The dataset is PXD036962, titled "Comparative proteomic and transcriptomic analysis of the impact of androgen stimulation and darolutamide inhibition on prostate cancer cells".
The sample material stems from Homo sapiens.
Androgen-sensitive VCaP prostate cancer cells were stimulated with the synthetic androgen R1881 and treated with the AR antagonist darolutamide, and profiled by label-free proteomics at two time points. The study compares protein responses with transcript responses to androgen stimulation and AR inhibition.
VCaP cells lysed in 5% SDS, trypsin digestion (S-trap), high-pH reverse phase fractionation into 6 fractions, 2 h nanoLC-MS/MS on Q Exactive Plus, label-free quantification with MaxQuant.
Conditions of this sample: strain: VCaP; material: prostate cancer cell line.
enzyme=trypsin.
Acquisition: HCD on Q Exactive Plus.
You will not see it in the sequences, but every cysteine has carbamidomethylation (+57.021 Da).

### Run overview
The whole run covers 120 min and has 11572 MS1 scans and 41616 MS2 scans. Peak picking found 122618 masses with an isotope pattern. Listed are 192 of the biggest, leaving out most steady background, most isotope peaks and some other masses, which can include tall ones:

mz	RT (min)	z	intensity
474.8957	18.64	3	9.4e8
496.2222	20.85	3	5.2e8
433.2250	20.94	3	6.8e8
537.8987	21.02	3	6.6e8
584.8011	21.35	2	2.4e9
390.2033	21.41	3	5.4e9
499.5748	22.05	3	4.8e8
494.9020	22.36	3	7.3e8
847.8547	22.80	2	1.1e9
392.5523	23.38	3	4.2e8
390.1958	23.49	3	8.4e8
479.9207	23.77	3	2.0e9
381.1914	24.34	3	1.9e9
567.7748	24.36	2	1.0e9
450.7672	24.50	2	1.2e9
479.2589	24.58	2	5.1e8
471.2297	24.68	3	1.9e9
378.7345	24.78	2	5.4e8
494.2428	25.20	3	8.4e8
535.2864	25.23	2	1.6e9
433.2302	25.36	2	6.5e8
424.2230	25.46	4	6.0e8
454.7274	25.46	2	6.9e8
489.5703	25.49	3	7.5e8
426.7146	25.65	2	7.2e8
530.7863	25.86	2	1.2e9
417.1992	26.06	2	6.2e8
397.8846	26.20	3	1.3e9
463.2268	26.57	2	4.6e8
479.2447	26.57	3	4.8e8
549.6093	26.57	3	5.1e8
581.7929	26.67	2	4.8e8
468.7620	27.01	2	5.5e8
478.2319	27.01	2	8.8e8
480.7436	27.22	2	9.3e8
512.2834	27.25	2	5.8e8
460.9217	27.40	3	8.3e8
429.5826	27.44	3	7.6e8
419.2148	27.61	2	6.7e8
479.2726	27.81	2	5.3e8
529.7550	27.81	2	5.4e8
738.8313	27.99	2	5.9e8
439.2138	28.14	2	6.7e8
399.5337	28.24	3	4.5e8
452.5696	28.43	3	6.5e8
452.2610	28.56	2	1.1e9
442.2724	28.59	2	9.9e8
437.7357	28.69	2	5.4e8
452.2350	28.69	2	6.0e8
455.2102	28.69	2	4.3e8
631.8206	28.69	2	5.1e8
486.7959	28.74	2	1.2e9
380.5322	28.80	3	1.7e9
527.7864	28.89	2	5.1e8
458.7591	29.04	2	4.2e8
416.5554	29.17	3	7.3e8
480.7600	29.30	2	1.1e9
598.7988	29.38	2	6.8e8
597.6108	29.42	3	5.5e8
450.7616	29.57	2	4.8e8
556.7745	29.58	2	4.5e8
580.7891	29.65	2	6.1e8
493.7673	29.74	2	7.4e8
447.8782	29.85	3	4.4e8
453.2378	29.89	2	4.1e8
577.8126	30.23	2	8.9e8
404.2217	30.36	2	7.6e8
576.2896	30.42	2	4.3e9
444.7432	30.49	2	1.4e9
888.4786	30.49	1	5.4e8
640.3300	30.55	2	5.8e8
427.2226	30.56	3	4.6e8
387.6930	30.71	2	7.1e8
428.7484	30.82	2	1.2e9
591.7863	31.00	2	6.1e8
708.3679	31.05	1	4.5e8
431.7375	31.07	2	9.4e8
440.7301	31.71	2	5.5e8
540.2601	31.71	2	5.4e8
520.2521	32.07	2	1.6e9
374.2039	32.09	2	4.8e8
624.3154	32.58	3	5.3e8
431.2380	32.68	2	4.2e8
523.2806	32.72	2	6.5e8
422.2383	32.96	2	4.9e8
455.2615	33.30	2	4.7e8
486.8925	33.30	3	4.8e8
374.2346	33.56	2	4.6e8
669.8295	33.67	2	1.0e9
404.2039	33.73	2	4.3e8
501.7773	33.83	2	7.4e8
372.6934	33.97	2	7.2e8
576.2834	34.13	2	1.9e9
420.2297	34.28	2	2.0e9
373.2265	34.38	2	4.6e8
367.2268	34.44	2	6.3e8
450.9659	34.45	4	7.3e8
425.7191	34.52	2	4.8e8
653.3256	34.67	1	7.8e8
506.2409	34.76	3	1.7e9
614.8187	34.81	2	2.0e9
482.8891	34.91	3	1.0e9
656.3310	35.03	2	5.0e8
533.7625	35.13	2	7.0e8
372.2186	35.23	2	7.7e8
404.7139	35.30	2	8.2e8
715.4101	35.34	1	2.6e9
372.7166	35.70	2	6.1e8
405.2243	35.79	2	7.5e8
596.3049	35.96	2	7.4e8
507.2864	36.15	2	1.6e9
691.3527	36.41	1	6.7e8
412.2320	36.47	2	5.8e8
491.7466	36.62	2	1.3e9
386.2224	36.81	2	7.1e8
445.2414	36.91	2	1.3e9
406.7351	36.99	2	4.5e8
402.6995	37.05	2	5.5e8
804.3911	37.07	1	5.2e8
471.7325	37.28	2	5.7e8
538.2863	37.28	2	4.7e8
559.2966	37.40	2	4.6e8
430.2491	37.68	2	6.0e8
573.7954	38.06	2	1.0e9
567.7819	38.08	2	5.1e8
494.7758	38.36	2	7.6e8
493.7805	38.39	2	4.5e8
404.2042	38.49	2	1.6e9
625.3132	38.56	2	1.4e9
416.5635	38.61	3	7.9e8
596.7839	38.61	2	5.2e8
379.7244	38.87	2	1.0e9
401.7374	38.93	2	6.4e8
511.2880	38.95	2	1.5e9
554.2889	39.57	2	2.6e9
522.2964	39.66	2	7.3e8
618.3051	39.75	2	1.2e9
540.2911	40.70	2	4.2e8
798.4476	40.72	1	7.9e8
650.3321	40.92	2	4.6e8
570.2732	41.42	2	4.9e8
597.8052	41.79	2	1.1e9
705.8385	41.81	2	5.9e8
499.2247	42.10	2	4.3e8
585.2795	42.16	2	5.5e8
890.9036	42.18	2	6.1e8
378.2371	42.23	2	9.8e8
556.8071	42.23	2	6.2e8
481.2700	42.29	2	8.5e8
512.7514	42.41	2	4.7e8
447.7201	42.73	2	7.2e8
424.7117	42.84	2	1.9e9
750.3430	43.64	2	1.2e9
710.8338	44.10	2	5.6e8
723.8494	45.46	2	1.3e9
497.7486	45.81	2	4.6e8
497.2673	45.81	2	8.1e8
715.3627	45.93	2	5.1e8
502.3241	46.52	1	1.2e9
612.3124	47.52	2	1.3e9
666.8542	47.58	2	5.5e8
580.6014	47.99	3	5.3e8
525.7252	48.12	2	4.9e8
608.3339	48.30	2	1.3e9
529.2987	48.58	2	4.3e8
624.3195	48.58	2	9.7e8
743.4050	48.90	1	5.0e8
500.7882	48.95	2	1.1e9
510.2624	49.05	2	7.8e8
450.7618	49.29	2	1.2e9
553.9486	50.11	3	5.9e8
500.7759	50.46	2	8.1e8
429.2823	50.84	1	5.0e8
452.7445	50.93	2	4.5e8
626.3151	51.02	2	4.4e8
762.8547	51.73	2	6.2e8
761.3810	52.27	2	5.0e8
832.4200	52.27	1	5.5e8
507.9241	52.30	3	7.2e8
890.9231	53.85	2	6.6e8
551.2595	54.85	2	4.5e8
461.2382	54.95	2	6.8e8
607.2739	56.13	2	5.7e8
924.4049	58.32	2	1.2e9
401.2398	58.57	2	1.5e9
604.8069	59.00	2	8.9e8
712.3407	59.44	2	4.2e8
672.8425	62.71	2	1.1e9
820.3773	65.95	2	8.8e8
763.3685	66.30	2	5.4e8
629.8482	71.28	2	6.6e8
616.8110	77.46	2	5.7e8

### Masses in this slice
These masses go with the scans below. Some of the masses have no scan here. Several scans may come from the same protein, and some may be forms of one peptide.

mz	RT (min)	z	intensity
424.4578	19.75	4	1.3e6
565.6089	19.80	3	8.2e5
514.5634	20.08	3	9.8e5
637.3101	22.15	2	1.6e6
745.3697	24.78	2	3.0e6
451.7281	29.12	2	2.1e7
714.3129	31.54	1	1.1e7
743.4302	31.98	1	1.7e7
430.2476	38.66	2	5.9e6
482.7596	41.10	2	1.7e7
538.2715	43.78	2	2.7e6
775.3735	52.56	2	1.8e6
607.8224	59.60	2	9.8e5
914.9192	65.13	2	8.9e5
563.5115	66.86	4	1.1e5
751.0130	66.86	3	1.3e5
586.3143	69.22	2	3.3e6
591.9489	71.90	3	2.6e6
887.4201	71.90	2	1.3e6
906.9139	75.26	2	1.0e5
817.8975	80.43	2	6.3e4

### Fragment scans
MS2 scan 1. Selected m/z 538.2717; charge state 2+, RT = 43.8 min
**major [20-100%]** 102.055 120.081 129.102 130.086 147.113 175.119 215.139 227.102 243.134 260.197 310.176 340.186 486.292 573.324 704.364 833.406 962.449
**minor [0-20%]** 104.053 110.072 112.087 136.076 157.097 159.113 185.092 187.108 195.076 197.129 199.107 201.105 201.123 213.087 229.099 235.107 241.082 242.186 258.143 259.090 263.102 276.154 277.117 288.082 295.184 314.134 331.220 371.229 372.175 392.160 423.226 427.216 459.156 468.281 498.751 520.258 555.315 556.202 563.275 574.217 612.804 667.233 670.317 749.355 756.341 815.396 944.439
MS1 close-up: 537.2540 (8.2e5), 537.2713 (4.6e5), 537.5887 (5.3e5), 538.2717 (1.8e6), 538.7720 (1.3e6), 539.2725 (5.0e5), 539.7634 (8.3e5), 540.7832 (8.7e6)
First choice: IEEMSPELK [almost certain]
Source protein: Ubiquitin carboxyl-terminal hydrolase 34 (USP34, Q70CQ2)
Ion assignments:
102.055 → imm. E
104.053 → imm. M
129.102 → y1-H2O
130.086 → y1-NH3
147.113 → y1
157.097 → internal SP-CO
185.092 → internal SP
199.107 → internal PE-CO
215.139 → a2
227.102 → internal PE
241.082 → internal EE-H2O
242.186 → y2-H2O
243.134 → b2
259.090 → internal EE
260.197 → y2
314.134 → internal SPE
340.186 → internal PEL
371.229 → y3-H2O
372.175 → b3
427.216 → internal SPEL
468.281 → y4-H2O
486.292 → y4
555.315 → y5-H2O
573.324 → y5
704.364 → y6
815.396 → y7-H2O
833.406 → y7
944.439 → y8-H2O
962.449 → y8

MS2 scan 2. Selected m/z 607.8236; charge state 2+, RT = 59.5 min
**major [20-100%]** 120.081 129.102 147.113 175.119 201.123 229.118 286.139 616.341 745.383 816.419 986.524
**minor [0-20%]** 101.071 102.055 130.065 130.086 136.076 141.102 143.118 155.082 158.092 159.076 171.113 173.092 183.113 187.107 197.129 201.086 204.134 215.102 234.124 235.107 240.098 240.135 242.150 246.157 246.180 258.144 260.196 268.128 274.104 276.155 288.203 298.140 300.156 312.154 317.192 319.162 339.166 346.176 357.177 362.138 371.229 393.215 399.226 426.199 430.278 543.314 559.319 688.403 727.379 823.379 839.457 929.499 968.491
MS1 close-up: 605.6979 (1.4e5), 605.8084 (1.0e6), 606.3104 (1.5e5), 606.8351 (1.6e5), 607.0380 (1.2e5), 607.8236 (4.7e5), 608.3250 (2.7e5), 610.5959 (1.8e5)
First choice: DLGLAEGELAAR [almost certain]
Source protein: Protocadherin beta-9 (PCDHB9, Q9Y5E1) (or a close relative)
Ion assignments:
102.055 → imm. E
143.118 → internal LG-CO
158.092 → y1-NH3
171.113 → internal LG
173.092 → internal AE-CO
175.119 → y1
201.086 → internal AE
201.123 → a2
229.118 → b2
242.150 → internal GLA
246.157 → y2
258.144 → a3
268.128 → b3-H2O
286.139 → b3
300.156 → internal GEL
317.192 → y3
371.229 → a4
399.226 → b4
430.278 → y4
559.319 → y5
616.341 → y6
727.379 → y7-H2O
745.383 → y7
816.419 → y8
929.499 → y9
986.524 → y10

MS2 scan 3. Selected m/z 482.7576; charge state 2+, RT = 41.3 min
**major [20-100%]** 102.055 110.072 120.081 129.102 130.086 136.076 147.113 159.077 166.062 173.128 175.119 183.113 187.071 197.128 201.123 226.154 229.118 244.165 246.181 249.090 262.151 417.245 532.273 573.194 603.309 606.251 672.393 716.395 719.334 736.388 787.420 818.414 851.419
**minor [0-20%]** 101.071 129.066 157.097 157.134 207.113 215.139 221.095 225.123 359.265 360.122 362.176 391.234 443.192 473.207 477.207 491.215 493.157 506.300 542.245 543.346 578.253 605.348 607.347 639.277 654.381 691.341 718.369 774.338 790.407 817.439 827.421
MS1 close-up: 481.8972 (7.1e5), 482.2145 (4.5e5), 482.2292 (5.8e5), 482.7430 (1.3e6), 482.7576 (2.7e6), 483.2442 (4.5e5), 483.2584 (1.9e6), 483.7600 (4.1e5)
First choice: LDETM[Oxidation]LVK [highly likely]
Source protein: Neurofibromin (NF1, P21359)
Ion assignments:
102.055 → imm. E
129.102 → y1-H2O
130.086 → y1-NH3
147.113 → y1
201.123 → a2
229.118 → b2
246.181 → y2
359.265 → y3
491.215 → internal ETM[Oxidation]L
493.157 → internal DETM[Oxidation]
506.300 → y4
542.245 → b5-CH4SO
543.346 → y5-CH4SO
607.347 → y5
672.393 → y6-CH4SO
719.334 → b6
736.388 → y6
787.420 → y7-CH4SO
851.419 → y7
Probably mixed in: M[Oxidation]TLADIER, charge 2, m/z 482.74; its peaks: y1 175.119, b2 249.090, b3 362.176, y3 417.245, y4 532.273, y5 603.309, y6 716.395, y7 817.439

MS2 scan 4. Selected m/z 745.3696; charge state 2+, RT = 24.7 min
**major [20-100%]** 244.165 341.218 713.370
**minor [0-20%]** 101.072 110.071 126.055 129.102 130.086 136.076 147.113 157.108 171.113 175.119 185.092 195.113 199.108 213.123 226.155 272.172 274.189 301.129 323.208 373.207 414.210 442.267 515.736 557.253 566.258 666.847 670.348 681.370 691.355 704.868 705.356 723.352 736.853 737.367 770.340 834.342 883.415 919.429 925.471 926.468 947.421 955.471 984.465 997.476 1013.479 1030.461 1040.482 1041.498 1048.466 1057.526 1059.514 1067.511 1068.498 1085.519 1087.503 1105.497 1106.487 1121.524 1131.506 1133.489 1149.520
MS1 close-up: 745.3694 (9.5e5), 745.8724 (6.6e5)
First choice: RQEM[Oxidation]ESGITTPPK [almost certain]
Source protein: Neurofibromin (NF1, P21359)
Ion assignments:
101.072 → imm. Q
129.102 → y1-H2O
130.086 → y1-NH3
147.113 → y1
171.113 → internal GI
195.113 → internal PP
199.108 → internal TP
226.155 → y2-H2O
244.165 → y2
323.208 → y3-H2O
341.218 → y3
373.207 → internal GITT
414.210 → b3
442.267 → y4
515.736 → b9-H2O(2+)
566.258 → b10-H2O(2+)
713.370 → p-CH4SO(2+)
736.853 → p-NH3(2+)
770.340 → b7-CH4SO
834.342 → b7
919.429 → a8
947.421 → b8
1030.461 → b9-H2O
1048.466 → b9
1059.514 → y10-NH3
1085.519 → b10-CH4SO
1121.524 → a10
1131.506 → b10-H2O
1149.520 → b10

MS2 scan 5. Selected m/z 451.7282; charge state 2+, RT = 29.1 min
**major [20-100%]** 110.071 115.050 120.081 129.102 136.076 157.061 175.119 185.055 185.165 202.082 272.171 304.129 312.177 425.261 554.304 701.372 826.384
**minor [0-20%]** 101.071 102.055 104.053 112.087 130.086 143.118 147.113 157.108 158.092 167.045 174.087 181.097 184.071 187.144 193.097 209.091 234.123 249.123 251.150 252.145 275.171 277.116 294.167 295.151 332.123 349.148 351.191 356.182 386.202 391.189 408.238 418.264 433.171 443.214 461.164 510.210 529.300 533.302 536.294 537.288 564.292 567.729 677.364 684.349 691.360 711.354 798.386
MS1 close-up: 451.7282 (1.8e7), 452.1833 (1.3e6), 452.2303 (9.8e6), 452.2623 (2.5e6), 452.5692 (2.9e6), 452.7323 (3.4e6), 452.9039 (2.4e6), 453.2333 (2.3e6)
First choice: SNFEIHR [almost certain]
Source protein: Zinc finger protein 761 (ZNF761, Q86XN6)
Ion assignments:
102.055 → imm. E
110.071 → imm. H
112.087 → imm. R-NH3
120.081 → imm. F
157.108 → y1-H2O
158.092 → y1-NH3
174.087 → a2
175.119 → y1
184.071 → b2-H2O
185.055 → b2-NH3
202.082 → b2
249.123 → internal FE-CO
251.150 → internal IH
277.116 → internal FE
294.167 → y2-H2O
295.151 → y2-NH3
312.177 → y2
332.123 → b3-NH3
349.148 → b3
351.191 → y5(2+)
408.238 → y3-NH3
425.261 → y3
443.214 → p-NH3(2+)
461.164 → b4-NH3
536.294 → y4-H2O
554.304 → y4
684.349 → y5-NH3
701.372 → y5
798.386 → y6-NH3

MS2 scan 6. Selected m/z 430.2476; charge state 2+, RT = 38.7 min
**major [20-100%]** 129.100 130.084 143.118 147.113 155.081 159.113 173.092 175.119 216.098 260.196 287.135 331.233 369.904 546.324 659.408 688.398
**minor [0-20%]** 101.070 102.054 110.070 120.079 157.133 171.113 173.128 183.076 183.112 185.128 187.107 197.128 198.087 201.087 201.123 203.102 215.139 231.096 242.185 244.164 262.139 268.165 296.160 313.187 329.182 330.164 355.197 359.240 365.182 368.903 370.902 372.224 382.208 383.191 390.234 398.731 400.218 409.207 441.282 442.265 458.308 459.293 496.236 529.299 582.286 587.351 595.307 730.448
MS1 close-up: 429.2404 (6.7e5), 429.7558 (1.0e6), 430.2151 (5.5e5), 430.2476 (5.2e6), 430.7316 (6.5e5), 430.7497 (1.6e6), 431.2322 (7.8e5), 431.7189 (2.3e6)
First choice: EALSQALK [almost certain]
Source protein: Nuclear exosome regulator NRDE2 (NRDE2, Q9H7Z3)
Ion assignments:
101.070 → imm. Q
102.054 → a1
129.100 → y1-H2O
130.084 → y1-NH3
147.113 → y1
157.133 → internal AL-CO
173.092 → a2
173.128 → internal LS-CO
183.076 → b2-H2O
183.112 → internal LS-H2O
185.128 → internal AL
198.087 → internal SQ-H2O
201.087 → b2
201.123 → internal LS
216.098 → internal SQ
242.185 → y2-H2O
260.196 → y2
287.135 → internal SQA
296.160 → b3-H2O
313.187 → internal QAL
329.182 → internal LSQ
331.233 → y3
383.191 → b4-H2O
400.218 → internal ALSQ
441.282 → y4-H2O
442.265 → y4-NH3
459.293 → y4
529.299 → y5-NH3
546.324 → y5
582.286 → b6-H2O
659.408 → y6
730.448 → y7

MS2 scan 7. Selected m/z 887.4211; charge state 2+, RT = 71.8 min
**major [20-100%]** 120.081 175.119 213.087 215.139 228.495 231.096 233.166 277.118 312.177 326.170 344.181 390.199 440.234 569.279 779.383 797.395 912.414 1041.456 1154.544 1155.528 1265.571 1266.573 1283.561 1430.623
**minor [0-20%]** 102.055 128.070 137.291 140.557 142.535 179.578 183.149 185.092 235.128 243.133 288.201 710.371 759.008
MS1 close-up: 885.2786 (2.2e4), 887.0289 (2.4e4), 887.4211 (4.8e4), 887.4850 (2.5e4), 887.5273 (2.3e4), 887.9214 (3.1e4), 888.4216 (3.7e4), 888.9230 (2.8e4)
First choice: ETIFELEDEVEQHR [almost certain]
Source protein: Cytospin-A (SPECC1L, Q69YQ0)
Ion assignments:
102.055 → a1
120.081 → imm. F
175.119 → y1
213.087 → b2-H2O
215.139 → internal TI
231.096 → b2
243.133 → internal EL
277.118 → internal FE
312.177 → y2
326.170 → b3-H2O
344.181 → b3
390.199 → internal IFE
440.234 → y3
569.279 → y4
779.383 → y6-H2O
797.395 → y6
912.414 → y7
1041.456 → y8
1154.544 → y9
1265.571 → y10-H2O
1266.573 → y10-NH3

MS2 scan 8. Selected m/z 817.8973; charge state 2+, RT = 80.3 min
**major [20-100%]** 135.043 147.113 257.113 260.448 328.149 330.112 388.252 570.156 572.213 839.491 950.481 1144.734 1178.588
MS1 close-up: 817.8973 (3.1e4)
First choice: [Formyl]-DLAEDLYDGQVLQK [highly likely]
Source protein: Alpha-parvin (PARVA, Q9NVD7)
Ion assignments:
147.113 → y1
257.113 → b2
328.149 → b3
388.252 → y3
572.213 → b5
950.481 → y8
1178.588 → y10

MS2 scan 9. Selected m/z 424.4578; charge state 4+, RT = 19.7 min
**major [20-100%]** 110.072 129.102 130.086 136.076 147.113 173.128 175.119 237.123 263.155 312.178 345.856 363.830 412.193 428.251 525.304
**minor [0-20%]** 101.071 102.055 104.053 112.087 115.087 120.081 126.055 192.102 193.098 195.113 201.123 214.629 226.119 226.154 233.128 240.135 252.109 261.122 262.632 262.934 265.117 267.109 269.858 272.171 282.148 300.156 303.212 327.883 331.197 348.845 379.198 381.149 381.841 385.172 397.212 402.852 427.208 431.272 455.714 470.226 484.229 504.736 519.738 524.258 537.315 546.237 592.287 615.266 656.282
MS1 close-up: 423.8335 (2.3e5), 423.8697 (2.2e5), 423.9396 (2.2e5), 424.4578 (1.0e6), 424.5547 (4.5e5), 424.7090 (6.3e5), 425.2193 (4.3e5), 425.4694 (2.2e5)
First choice: TYTVNHETSHPPPSK [highly likely]
Source protein: Calmin (CLMN, Q96JQ2)
Ion assignments:
102.055 → imm. E
110.072 → imm. H
129.102 → y1-H2O
130.086 → y1-NH3
136.076 → imm. Y
147.113 → y1
214.629 → y4(2+)
237.123 → a2
263.155 → y5(2+)
265.117 → b2
331.197 → y3
379.198 → internal PPPS
381.149 → internal NHE
428.251 → y4
525.304 → y5

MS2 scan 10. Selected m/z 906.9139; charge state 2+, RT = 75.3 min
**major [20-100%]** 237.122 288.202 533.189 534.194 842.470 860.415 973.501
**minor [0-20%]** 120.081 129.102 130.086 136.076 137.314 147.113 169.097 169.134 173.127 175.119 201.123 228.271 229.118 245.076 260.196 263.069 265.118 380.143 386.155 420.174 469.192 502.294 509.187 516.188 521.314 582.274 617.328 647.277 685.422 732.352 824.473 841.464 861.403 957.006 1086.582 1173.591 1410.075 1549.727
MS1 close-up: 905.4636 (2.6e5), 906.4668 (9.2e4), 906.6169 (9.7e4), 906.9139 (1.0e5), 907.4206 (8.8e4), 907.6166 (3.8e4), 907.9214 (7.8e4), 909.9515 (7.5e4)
First choice: TYDEMSLIQDDVDLR [highly likely]
Source protein: Transmembrane prolyl 4-hydroxylase (P4HTM, Q9NXG6)
Ion assignments:
136.076 → imm. Y
175.119 → y1
237.122 → a2
265.118 → b2
288.202 → y2
380.143 → b3
502.294 → y4
509.187 → b4
617.328 → y5
732.352 → y6
860.415 → y7
973.501 → y8
1086.582 → y9
1173.591 → y10

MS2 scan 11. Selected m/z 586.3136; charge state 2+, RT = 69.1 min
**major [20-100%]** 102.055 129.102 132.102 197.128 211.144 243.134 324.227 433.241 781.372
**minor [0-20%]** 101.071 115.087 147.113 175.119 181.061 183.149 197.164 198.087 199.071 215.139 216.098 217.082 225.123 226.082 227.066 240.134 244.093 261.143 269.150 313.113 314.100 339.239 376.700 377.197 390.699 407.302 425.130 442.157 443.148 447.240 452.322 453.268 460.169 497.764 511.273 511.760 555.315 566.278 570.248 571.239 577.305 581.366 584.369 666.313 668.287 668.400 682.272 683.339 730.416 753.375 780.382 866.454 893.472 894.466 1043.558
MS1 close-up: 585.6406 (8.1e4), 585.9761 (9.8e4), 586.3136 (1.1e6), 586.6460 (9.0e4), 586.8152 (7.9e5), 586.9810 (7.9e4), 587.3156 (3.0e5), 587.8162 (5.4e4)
First choice: QDSEKPLLEL [almost certain]
Source protein: STARD3 N-terminal-like protein (STARD3NL, O95772)
Ion assignments:
101.071 → a1
102.055 → imm. E
132.102 → y1
183.149 → internal PL-CO
199.071 → internal SE-H2O
211.144 → internal PL
216.098 → a2
217.082 → internal SE
226.082 → b2-H2O
227.066 → b2-NH3
243.134 → y2-H2O
244.093 → b2
261.143 → y2
313.113 → b3-H2O
314.100 → b3-NH3
324.227 → internal PLL
339.239 → internal KPL
390.699 → b7-H2O(2+)
442.157 → b4-H2O
443.148 → b4-NH3
447.240 → b8-H2O(2+)
452.322 → internal KPLL
453.268 → internal PLLE
460.169 → b4
511.760 → b9-H2O(2+)
570.248 → b5-H2O
571.239 → b5-NH3
577.305 → p-H2O(2+)
584.369 → y5
668.287 → b6-NH3
780.382 → b7-H2O
781.372 → b7-NH3
893.472 → b8-H2O
894.466 → b8-NH3
1043.558 → y9

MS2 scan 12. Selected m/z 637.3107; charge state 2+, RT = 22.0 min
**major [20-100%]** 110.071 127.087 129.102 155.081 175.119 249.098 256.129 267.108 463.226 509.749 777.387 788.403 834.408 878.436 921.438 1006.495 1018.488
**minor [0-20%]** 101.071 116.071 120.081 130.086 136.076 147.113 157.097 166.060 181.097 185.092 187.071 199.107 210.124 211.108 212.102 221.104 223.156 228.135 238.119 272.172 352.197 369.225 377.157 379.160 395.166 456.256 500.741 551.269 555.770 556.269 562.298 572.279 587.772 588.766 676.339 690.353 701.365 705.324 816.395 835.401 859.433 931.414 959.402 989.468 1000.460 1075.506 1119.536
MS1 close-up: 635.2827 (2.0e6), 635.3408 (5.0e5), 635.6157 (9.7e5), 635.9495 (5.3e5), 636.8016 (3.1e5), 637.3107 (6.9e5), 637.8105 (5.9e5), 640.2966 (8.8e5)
First choice: GPTPSGTNVGSSGR [almost certain]
Source protein: Protein transport protein Sec61 subunit beta (SEC61B, P60468)
Ion assignments:
127.087 → a2
129.102 → internal VG-CO
155.081 → b2
157.097 → internal VG
175.119 → y1
181.097 → internal PT-H2O
185.092 → internal PS
199.107 → internal PT
228.135 → a3
238.119 → b3-H2O
256.129 → b3
463.226 → y5
500.741 → y11-H2O(2+)
509.749 → y11(2+)
551.269 → y12-H2O(2+)
556.269 → internal PSGTNV
562.298 → y6
676.339 → y7
777.387 → y8
816.395 → y9-H2O
834.408 → y9
921.438 → y10
1018.488 → y11
1119.536 → y12

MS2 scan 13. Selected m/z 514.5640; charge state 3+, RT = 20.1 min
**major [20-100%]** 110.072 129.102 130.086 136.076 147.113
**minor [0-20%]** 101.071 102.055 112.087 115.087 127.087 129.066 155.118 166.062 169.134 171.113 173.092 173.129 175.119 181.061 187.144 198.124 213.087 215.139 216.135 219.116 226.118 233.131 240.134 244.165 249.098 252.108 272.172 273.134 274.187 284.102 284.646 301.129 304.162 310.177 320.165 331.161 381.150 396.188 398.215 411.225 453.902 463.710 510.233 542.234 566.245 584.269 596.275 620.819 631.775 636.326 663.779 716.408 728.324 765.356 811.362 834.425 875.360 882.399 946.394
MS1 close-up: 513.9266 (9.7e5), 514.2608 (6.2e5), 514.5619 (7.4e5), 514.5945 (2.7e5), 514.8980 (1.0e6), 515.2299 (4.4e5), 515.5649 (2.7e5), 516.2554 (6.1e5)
First choice: SKDQHAM[Oxidation]GMETYK [highly likely]
Source protein: Ubiquitin carboxyl-terminal hydrolase 34 (USP34, Q70CQ2)
Ion assignments:
101.071 → imm. Q
102.055 → imm. E
110.072 → imm. H
129.102 → y1-H2O
130.086 → y1-NH3
136.076 → imm. Y
147.113 → y1
198.124 → b2-H2O
216.135 → b2
310.177 → y2
331.161 → b3
381.150 → internal DQH
411.225 → y3
510.233 → y9-CH4SO(2+)
542.234 → y9(2+)
596.275 → b5
631.775 → y11-CH4SO(2+)
663.779 → y11(2+)
728.324 → y6
811.362 → y7-CH4SO
875.360 → y7
882.399 → y8-CH4SO
946.394 → y8

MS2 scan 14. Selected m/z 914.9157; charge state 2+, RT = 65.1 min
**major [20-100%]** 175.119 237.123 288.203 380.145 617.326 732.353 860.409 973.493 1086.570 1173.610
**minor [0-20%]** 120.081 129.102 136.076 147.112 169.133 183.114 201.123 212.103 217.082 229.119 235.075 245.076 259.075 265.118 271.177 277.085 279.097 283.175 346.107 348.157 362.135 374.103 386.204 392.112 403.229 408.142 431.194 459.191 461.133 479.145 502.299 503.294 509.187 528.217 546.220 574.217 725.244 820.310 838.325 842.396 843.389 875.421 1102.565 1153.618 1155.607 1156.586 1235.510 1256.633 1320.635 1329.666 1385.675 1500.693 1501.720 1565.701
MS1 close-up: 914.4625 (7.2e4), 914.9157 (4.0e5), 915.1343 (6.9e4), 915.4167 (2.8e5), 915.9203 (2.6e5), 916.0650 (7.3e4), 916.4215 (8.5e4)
Relative to scan 10, the neutral mass is about 16.00 Da heavier. Shared peaks include scan 10's y2, y4, y5, y6, y7, y8, y9 and y10.
First choice: TYDEM[Oxidation]SLIQDDVDLR [almost certain]
Source protein: Transmembrane prolyl 4-hydroxylase (P4HTM, Q9NXG6)
Ion assignments:
136.076 → imm. Y
175.119 → y1
183.114 → internal SL-H2O
201.123 → internal SL
217.082 → internal DE-CO
229.119 → internal DL
235.075 → internal M[Oxidation]S
237.123 → a2
245.076 → internal DE
259.075 → internal EM[Oxidation]-H2O
265.118 → b2
271.177 → y2-NH3
277.085 → internal EM[Oxidation]
279.097 → internal YD
288.203 → y2
348.157 → internal M[Oxidation]SL
362.135 → b3-H2O
374.103 → internal DEM[Oxidation]-H2O
380.145 → b3
386.204 → y3-NH3
392.112 → internal DEM[Oxidation]
403.229 → y3
408.142 → internal YDE
479.145 → internal DEM[Oxidation]S
502.299 → y4
509.187 → b4
617.326 → y5
725.244 → b6-H2O
732.353 → y6
838.325 → b7-H2O
842.396 → y7-H2O
843.389 → y7-NH3
860.409 → y7
973.493 → y8
1086.570 → y9
1155.607 → y10-H2O
1156.586 → y10-NH3
1173.610 → y10
1320.635 → y11

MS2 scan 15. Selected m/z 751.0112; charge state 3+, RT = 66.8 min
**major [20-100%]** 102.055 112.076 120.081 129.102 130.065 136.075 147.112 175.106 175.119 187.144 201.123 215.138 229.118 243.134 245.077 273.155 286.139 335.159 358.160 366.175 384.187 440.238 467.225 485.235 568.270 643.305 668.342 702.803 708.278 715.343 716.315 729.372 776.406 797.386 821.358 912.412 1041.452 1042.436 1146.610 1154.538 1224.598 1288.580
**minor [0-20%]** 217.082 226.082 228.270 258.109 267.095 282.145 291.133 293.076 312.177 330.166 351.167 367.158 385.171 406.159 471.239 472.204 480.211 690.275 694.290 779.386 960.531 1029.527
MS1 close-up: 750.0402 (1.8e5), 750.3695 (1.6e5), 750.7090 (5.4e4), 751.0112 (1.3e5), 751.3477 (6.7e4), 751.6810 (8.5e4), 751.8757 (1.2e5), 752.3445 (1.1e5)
Compared with scan 7, this peptide measures about 477.18 Da heavier. The peaks in common include that scan's y1, y2, y3, y6, y7, y8 and y9. Moved by the same mass: scan 7's b2 to 708.278 (b6 here), b3 to 821.358 (b7 here).
First choice: SDM[Oxidation]KETIFELEDEVEQHR [almost certain]
Source protein: Cytospin-A (SPECC1L, Q69YQ0)
Ion assignments:
102.055 → imm. E
120.081 → imm. F
175.119 → y1
312.177 → y2
358.160 → internal LED
440.238 → y3
668.342 → y5
690.275 → b6-H2O
708.278 → b6
779.386 → y6-H2O
797.386 → y6
821.358 → b7
912.412 → y7
1041.452 → y8
1154.538 → y9

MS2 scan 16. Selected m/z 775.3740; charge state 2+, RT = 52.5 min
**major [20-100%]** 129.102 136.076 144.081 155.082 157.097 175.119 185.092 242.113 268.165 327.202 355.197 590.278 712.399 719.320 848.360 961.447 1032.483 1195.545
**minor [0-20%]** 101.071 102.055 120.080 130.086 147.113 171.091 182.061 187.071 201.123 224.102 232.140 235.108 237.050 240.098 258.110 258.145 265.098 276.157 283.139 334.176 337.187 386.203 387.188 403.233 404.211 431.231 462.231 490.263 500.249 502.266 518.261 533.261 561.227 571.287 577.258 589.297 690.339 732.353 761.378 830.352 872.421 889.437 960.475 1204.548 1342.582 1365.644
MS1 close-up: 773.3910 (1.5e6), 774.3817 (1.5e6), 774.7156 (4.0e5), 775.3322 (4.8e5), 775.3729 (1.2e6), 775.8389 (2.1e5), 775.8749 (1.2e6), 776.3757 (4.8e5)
First choice: SPGLYAIEEGEQEK [almost certain]
Source protein: Nuclear exosome regulator NRDE2 (NRDE2, Q9H7Z3)
Ion assignments:
101.071 → imm. Q
102.055 → imm. E
129.102 → y1-H2O
130.086 → y1-NH3
136.076 → imm. Y
147.113 → y1
155.082 → internal PG
157.097 → a2
185.092 → b2
187.071 → internal EG
224.102 → b3-H2O
235.108 → internal YA
240.098 → internal EQ-H2O
242.113 → b3
258.110 → internal EQ
258.145 → y2-H2O
268.165 → internal PGL
276.157 → y2
327.202 → a4
334.176 → internal GLY
337.187 → b4-H2O
355.197 → b4
386.203 → y3-H2O
387.188 → y3-NH3
404.211 → y3
431.231 → internal PGLY
490.263 → a5
500.249 → b5-H2O
502.266 → internal PGLYA
518.261 → b5
533.261 → y4
571.287 → b6-H2O
589.297 → b6
590.278 → y5
719.320 → y6
830.352 → y7-H2O
848.360 → y7
960.475 → b9
961.447 → y8
1032.483 → y9
1195.545 → y10
1365.644 → y12

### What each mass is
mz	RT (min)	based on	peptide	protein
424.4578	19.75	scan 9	TYTVNHETSHPPPSK	CLMN
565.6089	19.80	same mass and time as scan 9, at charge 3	TYTVNHETSHPPPSK	CLMN
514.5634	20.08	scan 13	SKDQHAM[Oxidation]GMETYK	USP34
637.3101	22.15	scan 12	GPTPSGTNVGSSGR	SEC61B
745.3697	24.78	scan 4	RQEM[Oxidation]ESGITTPPK	NF1
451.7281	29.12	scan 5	SNFEIHR	ZNF761
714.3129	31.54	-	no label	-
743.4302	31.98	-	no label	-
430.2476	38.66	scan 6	EALSQALK	NRDE2
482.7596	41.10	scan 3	LDETM[Oxidation]LVK	NF1
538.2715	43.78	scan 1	IEEMSPELK	USP34
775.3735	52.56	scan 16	SPGLYAIEEGEQEK	NRDE2
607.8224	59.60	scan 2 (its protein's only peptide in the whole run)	DLGLAEGELAAR	PCDHB9 (or a close relative) (rests on one peptide)
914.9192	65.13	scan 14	TYDEM[Oxidation]SLIQDDVDLR	P4HTM
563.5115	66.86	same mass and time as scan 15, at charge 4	SDM[Oxidation]KETIFELEDEVEQHR	SPECC1L
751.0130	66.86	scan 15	SDM[Oxidation]KETIFELEDEVEQHR	SPECC1L
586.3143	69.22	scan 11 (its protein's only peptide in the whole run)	QDSEKPLLEL	STARD3NL (rests on one peptide)
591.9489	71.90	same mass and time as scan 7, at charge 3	ETIFELEDEVEQHR	SPECC1L
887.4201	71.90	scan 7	ETIFELEDEVEQHR	SPECC1L
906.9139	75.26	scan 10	TYDEMSLIQDDVDLR	P4HTM
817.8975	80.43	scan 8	[Formyl]-DLAEDLYDGQVLQK	PARVA

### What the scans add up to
- Scans 1 and 13: 2 peptides of Ubiquitin carboxyl-terminal hydrolase 34 (USP34, Q70CQ2). These scans cover residues 1038-1050 and 1990-1998 of its 3546 residues.
- Scans 3 and 4: 2 peptides of Neurofibromin (NF1, P21359). These scans cover residues 104-111 and 2556-2568 of its 2839 residues.
- Scans 6 and 16: 2 peptides of Nuclear exosome regulator NRDE2 (NRDE2, Q9H7Z3). These scans cover residues 341-354 and 985-992 of its 1164 residues.
- Scans 7 and 15: 2 peptides of Cytospin-A (SPECC1L, Q69YQ0). These scans cover residues 684-701 of its 1117 residues.